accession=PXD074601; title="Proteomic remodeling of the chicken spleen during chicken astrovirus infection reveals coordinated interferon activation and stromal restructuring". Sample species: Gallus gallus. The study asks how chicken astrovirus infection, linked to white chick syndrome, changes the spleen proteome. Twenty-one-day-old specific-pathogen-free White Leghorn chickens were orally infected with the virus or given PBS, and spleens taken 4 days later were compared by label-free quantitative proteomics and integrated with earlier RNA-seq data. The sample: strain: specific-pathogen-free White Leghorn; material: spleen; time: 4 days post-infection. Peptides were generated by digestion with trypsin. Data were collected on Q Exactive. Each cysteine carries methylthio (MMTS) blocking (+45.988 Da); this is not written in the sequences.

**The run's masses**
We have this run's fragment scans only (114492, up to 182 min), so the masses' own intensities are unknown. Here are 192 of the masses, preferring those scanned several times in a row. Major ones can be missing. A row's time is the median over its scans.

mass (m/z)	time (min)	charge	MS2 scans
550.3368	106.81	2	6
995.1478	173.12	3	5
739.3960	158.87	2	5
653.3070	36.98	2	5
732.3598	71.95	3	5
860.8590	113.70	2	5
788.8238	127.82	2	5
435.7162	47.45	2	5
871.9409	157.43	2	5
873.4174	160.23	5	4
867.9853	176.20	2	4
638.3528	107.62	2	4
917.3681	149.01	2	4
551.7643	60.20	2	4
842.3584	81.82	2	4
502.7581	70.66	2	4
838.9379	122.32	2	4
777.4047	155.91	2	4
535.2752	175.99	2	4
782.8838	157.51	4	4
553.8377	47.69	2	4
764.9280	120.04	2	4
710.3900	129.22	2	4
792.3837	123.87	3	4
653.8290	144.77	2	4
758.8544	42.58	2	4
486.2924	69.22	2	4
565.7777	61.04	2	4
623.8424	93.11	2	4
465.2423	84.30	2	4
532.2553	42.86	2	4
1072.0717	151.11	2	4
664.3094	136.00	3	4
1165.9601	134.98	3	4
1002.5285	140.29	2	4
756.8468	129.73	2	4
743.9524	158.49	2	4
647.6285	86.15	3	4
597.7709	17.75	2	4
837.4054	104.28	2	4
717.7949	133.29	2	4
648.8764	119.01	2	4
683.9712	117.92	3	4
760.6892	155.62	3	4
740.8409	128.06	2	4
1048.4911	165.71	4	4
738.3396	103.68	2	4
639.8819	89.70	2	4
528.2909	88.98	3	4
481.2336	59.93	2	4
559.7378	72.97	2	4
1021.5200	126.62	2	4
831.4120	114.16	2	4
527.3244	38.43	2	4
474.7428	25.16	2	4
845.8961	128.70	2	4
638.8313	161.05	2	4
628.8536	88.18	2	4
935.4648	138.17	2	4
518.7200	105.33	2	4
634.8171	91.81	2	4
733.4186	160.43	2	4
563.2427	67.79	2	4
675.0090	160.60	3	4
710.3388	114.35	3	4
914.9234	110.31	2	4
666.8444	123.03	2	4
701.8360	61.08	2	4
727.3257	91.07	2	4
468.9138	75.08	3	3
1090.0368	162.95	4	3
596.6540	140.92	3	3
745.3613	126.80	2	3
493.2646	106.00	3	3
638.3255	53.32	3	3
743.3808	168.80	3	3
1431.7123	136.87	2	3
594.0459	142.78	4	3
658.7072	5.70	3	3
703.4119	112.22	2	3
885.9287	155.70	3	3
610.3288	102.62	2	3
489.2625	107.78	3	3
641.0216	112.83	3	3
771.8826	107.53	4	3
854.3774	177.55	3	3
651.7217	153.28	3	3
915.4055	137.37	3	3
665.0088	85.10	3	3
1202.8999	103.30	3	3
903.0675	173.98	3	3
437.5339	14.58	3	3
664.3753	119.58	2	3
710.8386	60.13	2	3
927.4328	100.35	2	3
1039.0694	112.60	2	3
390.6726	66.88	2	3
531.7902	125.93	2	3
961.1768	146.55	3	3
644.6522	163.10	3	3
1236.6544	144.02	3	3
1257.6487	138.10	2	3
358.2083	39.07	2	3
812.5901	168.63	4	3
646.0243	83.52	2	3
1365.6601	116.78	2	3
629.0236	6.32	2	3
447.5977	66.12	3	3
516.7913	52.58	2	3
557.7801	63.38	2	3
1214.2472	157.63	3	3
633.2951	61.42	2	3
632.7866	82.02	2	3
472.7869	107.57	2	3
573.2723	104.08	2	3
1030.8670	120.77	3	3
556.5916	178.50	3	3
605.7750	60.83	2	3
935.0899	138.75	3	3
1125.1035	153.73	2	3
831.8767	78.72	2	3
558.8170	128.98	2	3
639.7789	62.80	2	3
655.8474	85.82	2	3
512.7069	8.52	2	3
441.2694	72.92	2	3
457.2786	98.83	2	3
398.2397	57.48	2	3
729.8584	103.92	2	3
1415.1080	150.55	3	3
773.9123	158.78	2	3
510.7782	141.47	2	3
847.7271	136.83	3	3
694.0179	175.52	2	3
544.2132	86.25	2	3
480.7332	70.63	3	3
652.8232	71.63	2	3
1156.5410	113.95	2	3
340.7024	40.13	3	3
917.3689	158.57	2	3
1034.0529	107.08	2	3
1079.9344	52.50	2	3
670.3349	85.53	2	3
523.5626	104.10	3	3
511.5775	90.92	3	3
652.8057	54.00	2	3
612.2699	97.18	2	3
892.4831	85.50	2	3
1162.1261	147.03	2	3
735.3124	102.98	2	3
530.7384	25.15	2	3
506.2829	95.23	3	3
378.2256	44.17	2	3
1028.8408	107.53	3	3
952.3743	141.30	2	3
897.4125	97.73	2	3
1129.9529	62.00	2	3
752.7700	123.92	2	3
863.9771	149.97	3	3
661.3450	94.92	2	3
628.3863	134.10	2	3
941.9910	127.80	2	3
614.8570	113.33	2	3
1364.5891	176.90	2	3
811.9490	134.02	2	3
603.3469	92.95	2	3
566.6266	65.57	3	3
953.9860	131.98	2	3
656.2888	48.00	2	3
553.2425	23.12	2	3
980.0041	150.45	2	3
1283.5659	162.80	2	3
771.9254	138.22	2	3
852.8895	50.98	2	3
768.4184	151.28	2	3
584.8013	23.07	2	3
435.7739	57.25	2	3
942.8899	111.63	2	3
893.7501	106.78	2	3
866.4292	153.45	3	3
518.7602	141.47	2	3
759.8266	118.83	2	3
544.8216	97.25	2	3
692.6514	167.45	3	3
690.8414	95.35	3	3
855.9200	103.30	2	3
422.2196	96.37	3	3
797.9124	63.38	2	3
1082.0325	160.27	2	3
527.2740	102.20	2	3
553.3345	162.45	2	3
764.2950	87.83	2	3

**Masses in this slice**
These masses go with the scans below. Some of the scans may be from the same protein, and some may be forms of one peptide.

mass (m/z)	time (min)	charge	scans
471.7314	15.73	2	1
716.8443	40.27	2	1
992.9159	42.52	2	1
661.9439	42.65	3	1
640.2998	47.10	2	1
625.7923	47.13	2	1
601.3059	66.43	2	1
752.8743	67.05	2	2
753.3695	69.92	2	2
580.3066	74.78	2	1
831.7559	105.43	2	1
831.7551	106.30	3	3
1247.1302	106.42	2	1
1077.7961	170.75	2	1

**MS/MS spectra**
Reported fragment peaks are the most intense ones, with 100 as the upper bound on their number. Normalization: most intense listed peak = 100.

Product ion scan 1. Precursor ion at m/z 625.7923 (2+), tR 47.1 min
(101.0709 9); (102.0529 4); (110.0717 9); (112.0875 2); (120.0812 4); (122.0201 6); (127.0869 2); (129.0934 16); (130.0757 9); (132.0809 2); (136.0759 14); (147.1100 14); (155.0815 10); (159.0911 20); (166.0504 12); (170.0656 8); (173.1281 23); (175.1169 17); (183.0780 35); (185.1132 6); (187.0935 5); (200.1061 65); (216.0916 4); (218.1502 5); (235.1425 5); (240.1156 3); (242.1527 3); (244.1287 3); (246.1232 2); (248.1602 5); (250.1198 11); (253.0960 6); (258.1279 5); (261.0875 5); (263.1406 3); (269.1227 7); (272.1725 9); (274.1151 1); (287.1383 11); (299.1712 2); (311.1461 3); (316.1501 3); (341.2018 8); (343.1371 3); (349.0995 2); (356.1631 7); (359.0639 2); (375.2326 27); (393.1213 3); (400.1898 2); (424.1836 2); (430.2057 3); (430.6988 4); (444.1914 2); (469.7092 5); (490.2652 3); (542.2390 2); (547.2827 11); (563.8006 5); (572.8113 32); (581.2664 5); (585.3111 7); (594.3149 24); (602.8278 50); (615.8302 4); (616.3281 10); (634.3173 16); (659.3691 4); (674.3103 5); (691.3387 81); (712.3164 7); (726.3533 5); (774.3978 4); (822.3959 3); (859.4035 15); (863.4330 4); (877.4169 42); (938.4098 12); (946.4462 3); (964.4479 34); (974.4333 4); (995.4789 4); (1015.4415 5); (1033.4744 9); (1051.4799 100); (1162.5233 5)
Likeliest peptide: AQSSWGSGDSLR
Probability: 0.99
Fragment matches:
imm(Q)	101.0709
imm(R-NH3)	112.0875
imm(W)	159.0911
y_1	175.1169
b_2-NH3	183.0780
b_2	200.1061
b_3-H2O	269.1227
b_3	287.1383
int DSL	316.1501
y_3	375.2326
y_8-H2O^2+	430.2057
y_8-NH3^2+	430.6988
y_4	490.2652
b_5-H2O	542.2390
y_5	547.2827
y_11-H2O^2+	581.2664
y_6	634.3173
y_7-NH3	674.3103
y_7	691.3387
y_8-H2O	859.4035
y_8	877.4169
y_9-H2O	946.4462
y_9	964.4479
y_10-H2O	1033.4744
y_10	1051.4799
y_11-NH3	1162.5233

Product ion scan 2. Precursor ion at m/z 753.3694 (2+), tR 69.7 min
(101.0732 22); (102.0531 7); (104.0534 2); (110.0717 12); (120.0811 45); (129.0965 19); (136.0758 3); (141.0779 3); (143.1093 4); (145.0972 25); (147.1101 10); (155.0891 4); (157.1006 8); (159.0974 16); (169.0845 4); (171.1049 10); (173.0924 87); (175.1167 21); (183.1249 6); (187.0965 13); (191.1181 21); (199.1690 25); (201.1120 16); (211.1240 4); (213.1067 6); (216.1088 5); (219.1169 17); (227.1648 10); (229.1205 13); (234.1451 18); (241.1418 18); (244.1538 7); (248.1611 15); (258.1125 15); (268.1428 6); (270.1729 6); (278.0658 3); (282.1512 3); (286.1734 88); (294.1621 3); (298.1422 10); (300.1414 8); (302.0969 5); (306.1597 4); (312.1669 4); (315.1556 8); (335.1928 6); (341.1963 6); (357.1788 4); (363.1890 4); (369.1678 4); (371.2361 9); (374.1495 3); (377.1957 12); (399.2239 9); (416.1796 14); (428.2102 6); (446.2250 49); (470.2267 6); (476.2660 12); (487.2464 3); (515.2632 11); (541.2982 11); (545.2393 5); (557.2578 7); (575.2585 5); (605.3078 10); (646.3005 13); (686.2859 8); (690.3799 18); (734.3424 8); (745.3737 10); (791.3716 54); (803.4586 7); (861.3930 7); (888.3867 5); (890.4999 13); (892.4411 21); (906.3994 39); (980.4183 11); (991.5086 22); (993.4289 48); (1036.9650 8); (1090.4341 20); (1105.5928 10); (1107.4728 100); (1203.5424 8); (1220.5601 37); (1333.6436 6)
Likeliest peptide: TALINSN(+0.98)GEEVAMR
Probability: 0.99
Fragment matches:
imm(M)	104.0534
a_2	145.0972
b_2	173.0924
y_1	175.1167
int EV	229.1205
b_3	286.1734
int N(+0.98)GE	302.0969
y_2	306.1597
y_3	377.1957
y_4	476.2660
y_10-H2O^2+	545.2393
y_5	605.3078
y_6	734.3424
y_7	791.3716
y_8-H2O	888.3867
y_8	906.3994
y_9	993.4289
y_10	1107.4728
y_11-NH3	1203.5424
y_11	1220.5601
y_12	1333.6436

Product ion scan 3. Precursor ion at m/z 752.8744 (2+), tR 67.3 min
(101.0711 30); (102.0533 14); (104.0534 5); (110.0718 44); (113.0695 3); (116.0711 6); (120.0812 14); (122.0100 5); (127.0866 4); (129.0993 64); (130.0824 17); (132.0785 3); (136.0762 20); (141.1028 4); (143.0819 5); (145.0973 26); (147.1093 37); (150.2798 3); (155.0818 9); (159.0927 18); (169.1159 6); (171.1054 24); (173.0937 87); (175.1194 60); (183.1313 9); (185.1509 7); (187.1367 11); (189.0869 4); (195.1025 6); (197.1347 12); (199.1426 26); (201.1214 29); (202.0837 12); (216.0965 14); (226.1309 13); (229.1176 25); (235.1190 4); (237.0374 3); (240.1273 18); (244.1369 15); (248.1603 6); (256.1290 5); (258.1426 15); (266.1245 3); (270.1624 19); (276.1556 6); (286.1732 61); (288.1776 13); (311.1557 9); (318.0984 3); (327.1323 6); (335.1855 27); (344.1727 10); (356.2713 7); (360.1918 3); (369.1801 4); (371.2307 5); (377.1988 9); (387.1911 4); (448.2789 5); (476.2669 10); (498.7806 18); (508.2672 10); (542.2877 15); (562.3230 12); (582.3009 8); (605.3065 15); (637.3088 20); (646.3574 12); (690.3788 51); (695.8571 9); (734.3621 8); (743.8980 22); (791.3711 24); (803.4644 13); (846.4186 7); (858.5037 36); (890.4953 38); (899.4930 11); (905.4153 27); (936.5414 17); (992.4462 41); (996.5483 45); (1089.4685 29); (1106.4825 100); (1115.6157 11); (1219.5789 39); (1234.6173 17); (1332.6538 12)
Against scan 2, this peptide measures about 0.99 Da lighter. Shared peaks include scan 2's b_2, b_3, y_1, y_3, y_4, y_5 and y_7. Moved by the same mass: that scan's y_8 to 905.4153, y_9 to 992.4462, y_10 to 1106.4825, y_11 to 1219.5789, y_12 to 1332.6538.
Likeliest peptide: TALINSNGEEVAMR
Probability: 0.99
Fragment matches:
imm(M)	104.0534
a_2	145.0973
b_2-H2O	155.0818
b_2	173.0937
y_1	175.1194
b_3	286.1732
y_3	377.1988
y_7-H2O^2+	387.1911
y_4	476.2669
y_5	605.3065
y_6	734.3621
y_7	791.3711
y_8	905.4153
y_9	992.4462
y_10-NH3	1089.4685
y_10	1106.4825
y_11	1219.5789
y_12	1332.6538
Looks chimeric with: LGVESQSIGANISTK, 2+, precursor 752.40. Ions: y_2 248.1603, y_4 448.2789, y_5 562.3230, y_7 690.3788, y_8 803.4644, y_9 890.4953

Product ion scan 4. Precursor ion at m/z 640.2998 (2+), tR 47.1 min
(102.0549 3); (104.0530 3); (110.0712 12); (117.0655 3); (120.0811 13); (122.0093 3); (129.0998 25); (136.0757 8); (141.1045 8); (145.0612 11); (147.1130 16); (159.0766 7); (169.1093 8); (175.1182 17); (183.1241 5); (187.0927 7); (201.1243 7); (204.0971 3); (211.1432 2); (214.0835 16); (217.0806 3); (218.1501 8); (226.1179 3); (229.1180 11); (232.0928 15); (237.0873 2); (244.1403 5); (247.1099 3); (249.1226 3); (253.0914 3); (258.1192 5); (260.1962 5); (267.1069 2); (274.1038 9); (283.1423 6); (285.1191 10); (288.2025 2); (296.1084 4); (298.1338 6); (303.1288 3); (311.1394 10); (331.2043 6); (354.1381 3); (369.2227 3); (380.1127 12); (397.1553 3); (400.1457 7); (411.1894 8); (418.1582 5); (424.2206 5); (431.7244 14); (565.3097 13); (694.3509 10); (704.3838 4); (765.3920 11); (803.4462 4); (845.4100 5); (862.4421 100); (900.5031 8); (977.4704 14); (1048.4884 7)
Likeliest peptide: SGSADPAEYNLR
Probability: 0.99
Fragment matches:
imm(E)	102.0549
a_2	117.0655
imm(Y)	136.0757
b_2	145.0612
int SA	159.0766
y_1	175.1182
a_3	204.0971
b_3-H2O	214.0835
b_3	232.0928
int SAD	274.1038
b_4-H2O	285.1191
y_2	288.2025
b_4	303.1288
b_5-H2O	400.1457
b_5	418.1582
y_7^2+	431.7244
y_4	565.3097
y_5	694.3509
y_6	765.3920
y_7-NH3	845.4100
y_7	862.4421
y_8	977.4704

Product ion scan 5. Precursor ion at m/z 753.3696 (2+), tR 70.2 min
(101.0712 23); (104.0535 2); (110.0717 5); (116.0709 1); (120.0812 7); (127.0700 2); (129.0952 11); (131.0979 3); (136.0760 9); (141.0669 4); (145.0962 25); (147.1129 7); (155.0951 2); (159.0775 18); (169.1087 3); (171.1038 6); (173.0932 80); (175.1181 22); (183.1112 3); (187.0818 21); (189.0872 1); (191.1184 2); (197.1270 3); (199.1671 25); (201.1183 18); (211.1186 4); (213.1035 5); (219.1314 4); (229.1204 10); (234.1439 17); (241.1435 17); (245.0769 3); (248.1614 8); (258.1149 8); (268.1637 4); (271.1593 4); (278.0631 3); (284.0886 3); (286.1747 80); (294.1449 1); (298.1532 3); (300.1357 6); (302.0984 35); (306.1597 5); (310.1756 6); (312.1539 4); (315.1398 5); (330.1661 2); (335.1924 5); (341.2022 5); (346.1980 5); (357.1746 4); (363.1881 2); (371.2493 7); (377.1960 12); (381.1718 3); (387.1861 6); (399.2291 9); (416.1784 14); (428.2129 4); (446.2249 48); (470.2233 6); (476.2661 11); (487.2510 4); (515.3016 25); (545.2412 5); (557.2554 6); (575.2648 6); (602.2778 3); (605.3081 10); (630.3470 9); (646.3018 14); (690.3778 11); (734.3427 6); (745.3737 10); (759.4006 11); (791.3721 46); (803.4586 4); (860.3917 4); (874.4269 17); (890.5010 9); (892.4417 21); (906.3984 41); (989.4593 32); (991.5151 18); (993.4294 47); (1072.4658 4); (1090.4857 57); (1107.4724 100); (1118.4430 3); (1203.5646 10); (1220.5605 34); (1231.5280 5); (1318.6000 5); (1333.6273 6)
Same precursor as scan 2. Recurring here: scan 2's y_5, y_6, y_7, y_8, y_9, y_10, y_11 and y_12.
Likeliest peptide: TALINSN(+0.98)GEEVAMR
Probability: 0.99
Fragment matches:
imm(M)	104.0535
a_2	145.0962
b_2	173.0932
y_1	175.1181
int EV	229.1204
b_3-H2O	268.1637
int N(+0.98)GE-H2O	284.0886
b_3	286.1747
int N(+0.98)GE	302.0984
y_2	306.1597
y_3	377.1960
y_7-H2O^2+	387.1861
y_4	476.2661
y_10-H2O^2+	545.2412
y_11-NH3^2+	602.2778
y_5	605.3081
y_6	734.3427
y_7	791.3721
y_8	906.3984
y_9	993.4294
y_10	1107.4724
y_11	1220.5605
y_12	1333.6273

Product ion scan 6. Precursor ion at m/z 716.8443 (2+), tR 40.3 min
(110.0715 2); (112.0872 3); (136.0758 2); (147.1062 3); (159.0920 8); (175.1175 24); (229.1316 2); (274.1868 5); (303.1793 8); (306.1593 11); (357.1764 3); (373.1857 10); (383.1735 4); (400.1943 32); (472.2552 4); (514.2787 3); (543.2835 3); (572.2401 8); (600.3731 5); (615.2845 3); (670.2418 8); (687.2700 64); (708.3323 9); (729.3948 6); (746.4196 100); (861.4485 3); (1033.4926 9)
Likeliest peptide: RQN(+0.98)GDDPPLTYR
Probability: 0.85
Fragment matches:
imm(R-NH3)	112.0872
imm(Y)	136.0758
y_1	175.1175
b_3-NH3	383.1735
b_3	400.1943
b_5	572.2401
b_6-NH3	670.2418
b_6	687.2700
precursor-NH3^2+	708.3323
y_6-NH3	729.3948
y_6	746.4196
y_7	861.4485
y_9	1033.4926

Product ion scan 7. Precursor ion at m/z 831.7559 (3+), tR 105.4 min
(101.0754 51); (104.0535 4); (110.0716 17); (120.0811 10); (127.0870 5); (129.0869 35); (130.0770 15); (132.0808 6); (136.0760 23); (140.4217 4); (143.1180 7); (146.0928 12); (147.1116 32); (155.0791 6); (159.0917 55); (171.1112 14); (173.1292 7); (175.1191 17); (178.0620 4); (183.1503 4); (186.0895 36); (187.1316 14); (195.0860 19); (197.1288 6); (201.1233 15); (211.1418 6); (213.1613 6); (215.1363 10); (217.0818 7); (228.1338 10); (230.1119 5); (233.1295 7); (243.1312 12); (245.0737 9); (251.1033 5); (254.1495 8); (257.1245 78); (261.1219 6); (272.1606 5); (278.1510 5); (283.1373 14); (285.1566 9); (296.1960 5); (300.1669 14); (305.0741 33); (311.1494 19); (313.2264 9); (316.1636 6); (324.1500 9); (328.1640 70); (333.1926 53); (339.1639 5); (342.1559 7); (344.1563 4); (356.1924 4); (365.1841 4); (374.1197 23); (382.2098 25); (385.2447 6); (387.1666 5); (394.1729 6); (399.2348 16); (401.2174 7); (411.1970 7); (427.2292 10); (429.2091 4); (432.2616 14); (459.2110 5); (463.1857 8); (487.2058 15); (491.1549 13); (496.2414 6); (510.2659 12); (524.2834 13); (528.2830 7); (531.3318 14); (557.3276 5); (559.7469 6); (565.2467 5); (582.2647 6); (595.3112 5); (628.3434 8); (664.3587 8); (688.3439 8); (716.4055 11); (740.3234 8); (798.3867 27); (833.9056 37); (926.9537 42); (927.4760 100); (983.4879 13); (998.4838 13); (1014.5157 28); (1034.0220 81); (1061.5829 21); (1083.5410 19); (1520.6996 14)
Likeliest peptide: AGQAVTIWASGAGATHSPPSDVVWK
Probability: 0.99
Fragment matches:
imm(H)	110.0716
int AV-CO	143.1180
y_1	147.1116
imm(W)	159.0917
int AV	171.1112
int VT-CO	173.1292
int VT	201.1233
int GAT	230.1119
int AVT-H2O	254.1495
b_3	257.1245
int AVT	272.1606
a_4	300.1669
y_2-NH3	316.1636
b_4	328.1640
y_2	333.1926
int GQAV	356.1924
int AVTI	385.2447
a_5	399.2348
int TIW	401.2174
b_5	427.2292
y_3	432.2616
int PPSDV	496.2414
b_6-H2O	510.2659
b_6	528.2830
y_4	531.3318
int PPSDVV	595.3112
y_5-H2O	628.3434
y_16^2+	798.3867
y_17^2+	833.9056
y_18^2+	926.9537
y_8	927.4760
y_19^2+	983.4879
y_9	1014.5157
y_20^2+	1034.0220
y_21^2+	1083.5410

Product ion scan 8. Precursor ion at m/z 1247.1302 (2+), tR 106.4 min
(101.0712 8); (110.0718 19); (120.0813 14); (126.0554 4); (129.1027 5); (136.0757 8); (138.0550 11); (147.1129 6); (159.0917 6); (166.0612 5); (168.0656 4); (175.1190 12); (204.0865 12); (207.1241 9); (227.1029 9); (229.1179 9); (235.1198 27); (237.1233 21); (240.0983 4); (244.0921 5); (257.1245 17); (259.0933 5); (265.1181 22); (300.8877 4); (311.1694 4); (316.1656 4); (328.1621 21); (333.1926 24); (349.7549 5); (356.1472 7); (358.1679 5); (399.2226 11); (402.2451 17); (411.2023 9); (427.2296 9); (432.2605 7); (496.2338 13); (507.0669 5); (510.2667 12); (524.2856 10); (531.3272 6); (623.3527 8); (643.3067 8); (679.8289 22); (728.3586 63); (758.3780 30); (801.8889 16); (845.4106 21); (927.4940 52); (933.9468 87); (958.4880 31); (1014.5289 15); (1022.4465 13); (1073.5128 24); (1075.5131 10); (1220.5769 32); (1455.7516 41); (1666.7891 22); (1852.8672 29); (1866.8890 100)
The same neutral mass as scan 7, in a different charge state. Shared peaks include that scan's b_4, b_5, y_1, y_2, y_3, y_4, y_8 and y_9.
Likeliest peptide: AGQAVTIWASGAGATHSPPSDVVWK
Probability: 0.90
Fragment matches:
a_2	101.0712
imm(H)	110.0718
y_1-H2O	129.1027
y_1	147.1129
imm(W)	159.0917
b_3-NH3	240.0983
b_3	257.1245
y_2-NH3	316.1656
b_4	328.1621
y_2	333.1926
b_5	427.2296
y_3	432.2605
b_6-H2O	510.2667
y_4	531.3272
b_7-H2O	623.3527
y_8	927.4940
y_9	1014.5289

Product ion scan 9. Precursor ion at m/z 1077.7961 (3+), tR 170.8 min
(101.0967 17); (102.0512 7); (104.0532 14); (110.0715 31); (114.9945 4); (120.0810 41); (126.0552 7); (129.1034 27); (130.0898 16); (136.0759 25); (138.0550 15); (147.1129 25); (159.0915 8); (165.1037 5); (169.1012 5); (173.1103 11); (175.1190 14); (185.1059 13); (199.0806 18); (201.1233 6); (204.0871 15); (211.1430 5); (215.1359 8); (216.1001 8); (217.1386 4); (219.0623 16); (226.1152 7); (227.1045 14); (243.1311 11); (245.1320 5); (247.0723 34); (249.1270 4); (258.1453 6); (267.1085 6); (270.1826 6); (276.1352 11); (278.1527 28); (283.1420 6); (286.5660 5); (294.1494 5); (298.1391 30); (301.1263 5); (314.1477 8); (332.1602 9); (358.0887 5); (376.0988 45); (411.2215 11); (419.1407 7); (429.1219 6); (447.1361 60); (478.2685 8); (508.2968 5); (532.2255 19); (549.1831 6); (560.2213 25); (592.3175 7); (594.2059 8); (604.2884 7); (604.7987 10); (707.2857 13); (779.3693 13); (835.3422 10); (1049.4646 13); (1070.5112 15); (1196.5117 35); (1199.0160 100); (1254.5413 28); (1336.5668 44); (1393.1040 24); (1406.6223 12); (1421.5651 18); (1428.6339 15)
Likeliest peptide: unassigned

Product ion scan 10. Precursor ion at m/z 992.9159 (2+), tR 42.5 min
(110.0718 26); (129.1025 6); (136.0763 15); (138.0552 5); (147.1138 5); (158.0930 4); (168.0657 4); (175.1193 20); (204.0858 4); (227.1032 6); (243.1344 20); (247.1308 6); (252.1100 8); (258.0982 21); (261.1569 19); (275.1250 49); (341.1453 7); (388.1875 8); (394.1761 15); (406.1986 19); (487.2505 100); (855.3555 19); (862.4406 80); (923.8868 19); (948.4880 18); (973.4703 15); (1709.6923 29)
Likeliest peptide: HHHSGCSGSADPAEYNLR via the M+1 peak
Probability: 0.60
Fragment matches:
imm(H)	110.0718
imm(Y)	136.0763
y_1-NH3	158.0930
y_1	175.1193
a_2	247.1308
b_2	275.1250
b_3-H2O	394.1761
y_16^2+	855.3555
y_7	862.4406
y_17^2+	923.8868
y_16	1709.6923

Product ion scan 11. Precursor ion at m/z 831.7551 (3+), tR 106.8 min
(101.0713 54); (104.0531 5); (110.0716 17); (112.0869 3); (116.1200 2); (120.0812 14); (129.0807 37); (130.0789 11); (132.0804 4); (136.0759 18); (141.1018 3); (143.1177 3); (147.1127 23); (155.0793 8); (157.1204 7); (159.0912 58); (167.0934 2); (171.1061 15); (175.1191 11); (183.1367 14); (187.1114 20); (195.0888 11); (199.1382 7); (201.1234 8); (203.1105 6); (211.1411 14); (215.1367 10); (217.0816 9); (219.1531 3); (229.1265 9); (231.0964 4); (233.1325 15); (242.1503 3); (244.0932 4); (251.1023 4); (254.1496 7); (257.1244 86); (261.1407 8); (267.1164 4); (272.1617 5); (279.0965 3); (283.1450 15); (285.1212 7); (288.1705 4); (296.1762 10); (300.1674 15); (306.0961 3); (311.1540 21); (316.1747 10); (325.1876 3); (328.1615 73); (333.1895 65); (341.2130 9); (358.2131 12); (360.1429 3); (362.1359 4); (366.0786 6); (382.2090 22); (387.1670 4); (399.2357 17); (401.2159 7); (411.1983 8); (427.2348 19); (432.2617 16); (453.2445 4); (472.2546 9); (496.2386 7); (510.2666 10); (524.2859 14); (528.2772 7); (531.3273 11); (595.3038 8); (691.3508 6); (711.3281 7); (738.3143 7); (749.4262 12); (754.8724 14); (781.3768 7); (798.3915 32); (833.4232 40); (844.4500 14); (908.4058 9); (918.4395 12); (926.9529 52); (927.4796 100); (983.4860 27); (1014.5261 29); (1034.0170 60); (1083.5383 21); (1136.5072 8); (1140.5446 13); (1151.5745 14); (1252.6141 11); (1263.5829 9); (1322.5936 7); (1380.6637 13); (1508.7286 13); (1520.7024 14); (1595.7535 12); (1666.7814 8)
Same neutral mass as scan 8, in a different charge state and at about the same time. Recurring here: that scan's b_4, b_5, y_1, y_2, y_3, y_4, y_8 and y_9.
Likeliest peptide: AGQAVTIWASGAGATHSPPSDVVWK
Probability: 0.99
Fragment matches:
a_2	101.0713
imm(H)	110.0716
y_1	147.1127
imm(W)	159.0912
int VT	201.1234
int TI	215.1367
a_3	229.1265
int AVT-H2O	254.1496
b_3	257.1244
int AVT	272.1617
a_4	300.1674
b_4	328.1615
y_2	333.1895
a_5	399.2357
int TIW	401.2159
b_5	427.2348
y_3	432.2617
int TIWA	472.2546
int PPSDV	496.2386
b_6-H2O	510.2666
b_6	528.2772
y_4	531.3273
int PPSDVV	595.3038
y_15^2+	754.8724
y_16^2+	798.3915
y_18-NH3^2+	918.4395
y_18^2+	926.9529
y_8	927.4796
y_19^2+	983.4860
y_9	1014.5261
y_20^2+	1034.0170
y_21^2+	1083.5383
y_10	1151.5745
y_11	1252.6141
y_13	1380.6637
y_15	1508.7286
y_16	1595.7535

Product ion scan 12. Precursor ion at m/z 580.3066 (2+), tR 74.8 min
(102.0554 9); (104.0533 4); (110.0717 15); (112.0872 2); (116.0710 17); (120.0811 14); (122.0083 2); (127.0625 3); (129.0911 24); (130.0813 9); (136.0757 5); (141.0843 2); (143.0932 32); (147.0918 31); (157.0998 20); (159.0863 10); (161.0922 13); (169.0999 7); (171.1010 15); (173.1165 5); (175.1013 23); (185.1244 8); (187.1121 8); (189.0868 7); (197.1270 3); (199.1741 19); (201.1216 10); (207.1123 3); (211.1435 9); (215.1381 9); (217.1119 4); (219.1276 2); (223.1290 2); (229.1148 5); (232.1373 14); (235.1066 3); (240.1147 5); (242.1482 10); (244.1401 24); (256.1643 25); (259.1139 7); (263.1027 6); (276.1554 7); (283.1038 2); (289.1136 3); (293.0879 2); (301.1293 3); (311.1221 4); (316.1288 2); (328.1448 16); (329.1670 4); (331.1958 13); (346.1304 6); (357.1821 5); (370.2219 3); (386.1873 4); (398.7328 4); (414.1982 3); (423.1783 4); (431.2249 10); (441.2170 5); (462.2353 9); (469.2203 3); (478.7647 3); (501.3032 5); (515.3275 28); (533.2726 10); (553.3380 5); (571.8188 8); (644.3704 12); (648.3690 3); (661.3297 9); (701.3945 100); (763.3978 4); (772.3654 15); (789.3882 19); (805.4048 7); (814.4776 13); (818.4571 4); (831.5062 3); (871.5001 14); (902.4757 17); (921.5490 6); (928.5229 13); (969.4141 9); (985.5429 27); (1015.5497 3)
Likeliest peptide: SSGGGIGEGLLGR
Probability: 0.99
Fragment matches:
imm(E)	102.0554
imm(R-NH3)	112.0872
y_2	232.1373
b_4	289.1136
b_5	346.1304
y_8-H2O^2+	398.7328
y_5	515.3275
y_6	644.3704
y_7	701.3945
y_8	814.4776
y_9	871.5001
y_10	928.5229
y_11	985.5429
Looks chimeric with: STGCDFAVSPK, 2+, precursor 579.25. Ions: b_2 189.0868, y_3 331.1958, y_5 501.3032, y_6 648.3690, y_7 763.3978, y_9 969.4141

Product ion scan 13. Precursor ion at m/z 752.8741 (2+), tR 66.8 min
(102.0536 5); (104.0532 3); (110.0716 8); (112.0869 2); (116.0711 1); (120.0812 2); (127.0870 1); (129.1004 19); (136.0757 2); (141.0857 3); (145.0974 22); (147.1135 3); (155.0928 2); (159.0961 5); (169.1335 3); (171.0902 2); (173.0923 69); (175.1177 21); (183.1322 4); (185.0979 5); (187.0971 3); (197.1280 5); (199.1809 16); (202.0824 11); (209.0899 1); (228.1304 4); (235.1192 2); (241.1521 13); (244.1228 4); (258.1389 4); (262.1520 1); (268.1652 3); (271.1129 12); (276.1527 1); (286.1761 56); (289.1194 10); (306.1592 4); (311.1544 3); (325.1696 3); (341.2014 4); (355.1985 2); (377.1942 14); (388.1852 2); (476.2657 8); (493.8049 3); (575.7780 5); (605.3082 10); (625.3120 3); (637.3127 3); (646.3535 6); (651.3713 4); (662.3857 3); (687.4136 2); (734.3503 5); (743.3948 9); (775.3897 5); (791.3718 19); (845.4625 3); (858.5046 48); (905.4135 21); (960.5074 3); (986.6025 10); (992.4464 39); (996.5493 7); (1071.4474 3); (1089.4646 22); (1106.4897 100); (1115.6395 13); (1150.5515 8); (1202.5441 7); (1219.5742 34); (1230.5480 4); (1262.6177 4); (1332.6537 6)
Same precursor as scan 3. The peaks in common include that scan's y_5, y_6, y_7, y_8, y_9, y_10, y_11 and y_12.
Likeliest peptide: TALINSNGEEVAMR
Probability: 0.99
Fragment matches:
imm(E)	102.0536
imm(M)	104.0532
imm(R-NH3)	112.0869
a_2	145.0974
b_2	173.0923
y_1	175.1177
b_3-H2O	268.1652
b_3	286.1761
y_2	306.1592
y_3	377.1942
y_4	476.2657
y_5	605.3082
y_6	734.3503
y_7	791.3718
y_8	905.4135
y_9	992.4464
y_10-NH3	1089.4646
y_10	1106.4897
y_11-NH3	1202.5441
y_11	1219.5742
y_12	1332.6537
Looks chimeric with: SNSVEKPVSSLLSR, 2+, precursor 751.91. Ions: b_2 202.0824, y_2 262.1520, b_4 388.1852, y_6 662.3857, y_8 858.5046, y_9 986.6025, y_10 1115.6395

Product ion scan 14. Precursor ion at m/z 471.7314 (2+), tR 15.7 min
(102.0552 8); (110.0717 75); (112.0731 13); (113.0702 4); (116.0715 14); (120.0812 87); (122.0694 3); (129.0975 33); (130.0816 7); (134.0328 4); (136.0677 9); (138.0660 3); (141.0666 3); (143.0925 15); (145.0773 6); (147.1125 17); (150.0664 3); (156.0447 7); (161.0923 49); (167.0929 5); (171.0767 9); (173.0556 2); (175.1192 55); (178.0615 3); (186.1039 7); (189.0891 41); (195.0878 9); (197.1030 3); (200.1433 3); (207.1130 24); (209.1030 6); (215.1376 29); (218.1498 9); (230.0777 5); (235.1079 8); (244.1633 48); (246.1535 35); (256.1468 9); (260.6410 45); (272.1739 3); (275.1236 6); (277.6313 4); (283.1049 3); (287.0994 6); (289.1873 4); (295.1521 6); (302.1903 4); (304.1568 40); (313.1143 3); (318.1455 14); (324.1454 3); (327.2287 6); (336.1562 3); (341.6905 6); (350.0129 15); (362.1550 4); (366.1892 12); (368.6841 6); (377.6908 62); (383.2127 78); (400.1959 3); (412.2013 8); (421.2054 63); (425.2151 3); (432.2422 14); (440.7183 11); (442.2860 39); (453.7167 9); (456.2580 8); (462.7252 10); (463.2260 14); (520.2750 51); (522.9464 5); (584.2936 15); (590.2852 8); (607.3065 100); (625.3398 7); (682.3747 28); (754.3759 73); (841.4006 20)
Likeliest peptide: TSFSHHAR
Probability: 0.99
Fragment matches:
imm(H)	110.0717
imm(F)	120.0812
a_2	161.0923
b_2-H2O	171.0767
y_1	175.1192
b_2	189.0891
int SF-CO	207.1130
int HA	209.1030
int SF	235.1079
y_2	246.1535
y_4^2+	260.6410
int HH	275.1236
y_5-H2O^2+	295.1521
y_5^2+	304.1568
b_3-H2O	318.1455
b_3	336.1562
int SHH	362.1550
y_3-NH3	366.1892
y_6-H2O^2+	368.6841
y_6^2+	377.6908
y_3	383.2127
y_7-H2O^2+	412.2013
y_7^2+	421.2054
precursor-H2O^2+	462.7252
y_4	520.2750
y_5-NH3	590.2852
y_5	607.3065
y_6	754.3759
y_7	841.4006

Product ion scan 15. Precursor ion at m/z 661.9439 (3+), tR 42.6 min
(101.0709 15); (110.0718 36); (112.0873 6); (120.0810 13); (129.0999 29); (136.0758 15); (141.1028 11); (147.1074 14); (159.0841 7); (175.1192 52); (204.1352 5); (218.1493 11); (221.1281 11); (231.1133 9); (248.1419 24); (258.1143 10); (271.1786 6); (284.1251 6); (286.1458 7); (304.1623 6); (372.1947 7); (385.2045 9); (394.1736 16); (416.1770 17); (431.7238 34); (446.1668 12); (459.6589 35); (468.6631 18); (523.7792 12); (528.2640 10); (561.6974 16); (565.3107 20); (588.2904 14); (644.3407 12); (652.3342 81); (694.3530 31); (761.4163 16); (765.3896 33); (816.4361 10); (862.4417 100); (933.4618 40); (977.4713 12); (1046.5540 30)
Compared with scan 4, this peptide measures about 704.22 Da heavier. Recurring here: scan 4's y_1, y_4, y_5, y_6, y_7, y_7^2+ and y_8.
Likeliest peptide: HHHSGCSGSADPAEYNLR
Probability: 0.90
Fragment matches:
imm(H)	110.0718
imm(R-NH3)	112.0873
imm(Y)	136.0758
y_1	175.1192
y_2-NH3	271.1786
int ADP	284.1251
b_3-H2O	394.1736
y_7^2+	431.7238
b_9-H2O^2+	459.6589
b_9^2+	468.6631
b_11^2+	561.6974
y_4	565.3107
y_5	694.3530
y_6	765.3896
y_7	862.4417
y_8	977.4713

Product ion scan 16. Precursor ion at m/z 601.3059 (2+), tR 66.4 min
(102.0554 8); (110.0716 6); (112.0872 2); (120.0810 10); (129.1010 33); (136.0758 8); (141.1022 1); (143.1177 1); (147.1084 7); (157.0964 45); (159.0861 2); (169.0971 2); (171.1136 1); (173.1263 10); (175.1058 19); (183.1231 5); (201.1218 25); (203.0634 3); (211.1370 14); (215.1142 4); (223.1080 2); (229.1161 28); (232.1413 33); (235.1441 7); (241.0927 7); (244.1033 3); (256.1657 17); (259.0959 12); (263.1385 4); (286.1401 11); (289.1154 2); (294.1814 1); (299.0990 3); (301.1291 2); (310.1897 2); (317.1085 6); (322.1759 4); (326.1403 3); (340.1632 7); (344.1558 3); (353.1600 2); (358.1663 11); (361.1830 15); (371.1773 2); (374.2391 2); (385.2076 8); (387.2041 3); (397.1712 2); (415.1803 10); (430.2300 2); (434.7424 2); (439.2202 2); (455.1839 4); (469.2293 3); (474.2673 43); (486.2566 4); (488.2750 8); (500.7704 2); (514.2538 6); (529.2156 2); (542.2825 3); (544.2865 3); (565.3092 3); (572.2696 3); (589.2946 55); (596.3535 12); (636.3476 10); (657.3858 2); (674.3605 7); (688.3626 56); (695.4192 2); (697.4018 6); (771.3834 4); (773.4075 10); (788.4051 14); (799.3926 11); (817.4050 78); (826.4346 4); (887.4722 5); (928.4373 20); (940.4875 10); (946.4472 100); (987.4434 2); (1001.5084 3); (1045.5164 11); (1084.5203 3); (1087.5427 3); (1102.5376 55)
Likeliest peptide: VGVEEVDLEGR
Probability: 0.99
Fragment matches:
imm(E)	102.0554
imm(R-NH3)	112.0872
a_2	129.1010
b_2	157.0964
int VE-CO	201.1218
y_2-NH3	215.1142
int VE	229.1161
y_2	232.1413
b_3	256.1657
int GVE	286.1401
y_3-NH3	344.1558
y_3	361.1830
b_4	385.2076
int GVEE	415.1803
y_4	474.2673
a_5	486.2566
b_5	514.2538
y_5-NH3	572.2696
y_5	589.2946
y_6	688.3626
y_7-H2O	799.3926
y_7	817.4050
y_8-H2O	928.4373
y_8	946.4472
y_9	1045.5164
y_10-H2O	1084.5203
y_10	1102.5376

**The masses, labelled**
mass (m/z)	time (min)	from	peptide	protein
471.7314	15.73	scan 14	TSFSHHAR	LMNA
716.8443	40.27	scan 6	RQN(+0.98)GDDPPLTYR	LMNA
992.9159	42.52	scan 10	HHHSGCSGSADPAEYNLR via the M+1 peak (uncertain)	LMNA, if the peptide is right
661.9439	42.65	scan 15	HHHSGCSGSADPAEYNLR	LMNA
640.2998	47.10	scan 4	SGSADPAEYNLR	LMNA
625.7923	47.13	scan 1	AQSSWGSGDSLR	LMNA
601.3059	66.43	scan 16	VGVEEVDLEGR	LMNA
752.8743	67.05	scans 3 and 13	TALINSNGEEVAMR	LMNA
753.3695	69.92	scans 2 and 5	TALINSN(+0.98)GEEVAMR	LMNA
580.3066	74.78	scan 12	SSGGGIGEGLLGR	LMNA
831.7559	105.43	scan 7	AGQAVTIWASGAGATHSPPSDVVWK	LMNA
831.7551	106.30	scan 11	AGQAVTIWASGAGATHSPPSDVVWK	LMNA
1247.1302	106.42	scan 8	AGQAVTIWASGAGATHSPPSDVVWK	LMNA
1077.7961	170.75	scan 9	unassigned	-

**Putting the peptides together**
- Scans 1, 2, 3, 4, 5, 6, 7, 8, 11, 12, 13, 14, 15 and 16: 9 peptides of Lamin-A (LMNA, P13648). These scans cover residues 429-436, 441-451, 472-483, 492-542, 568-585 and 623-635 of its 657 residues. Scan 10 may belong here too.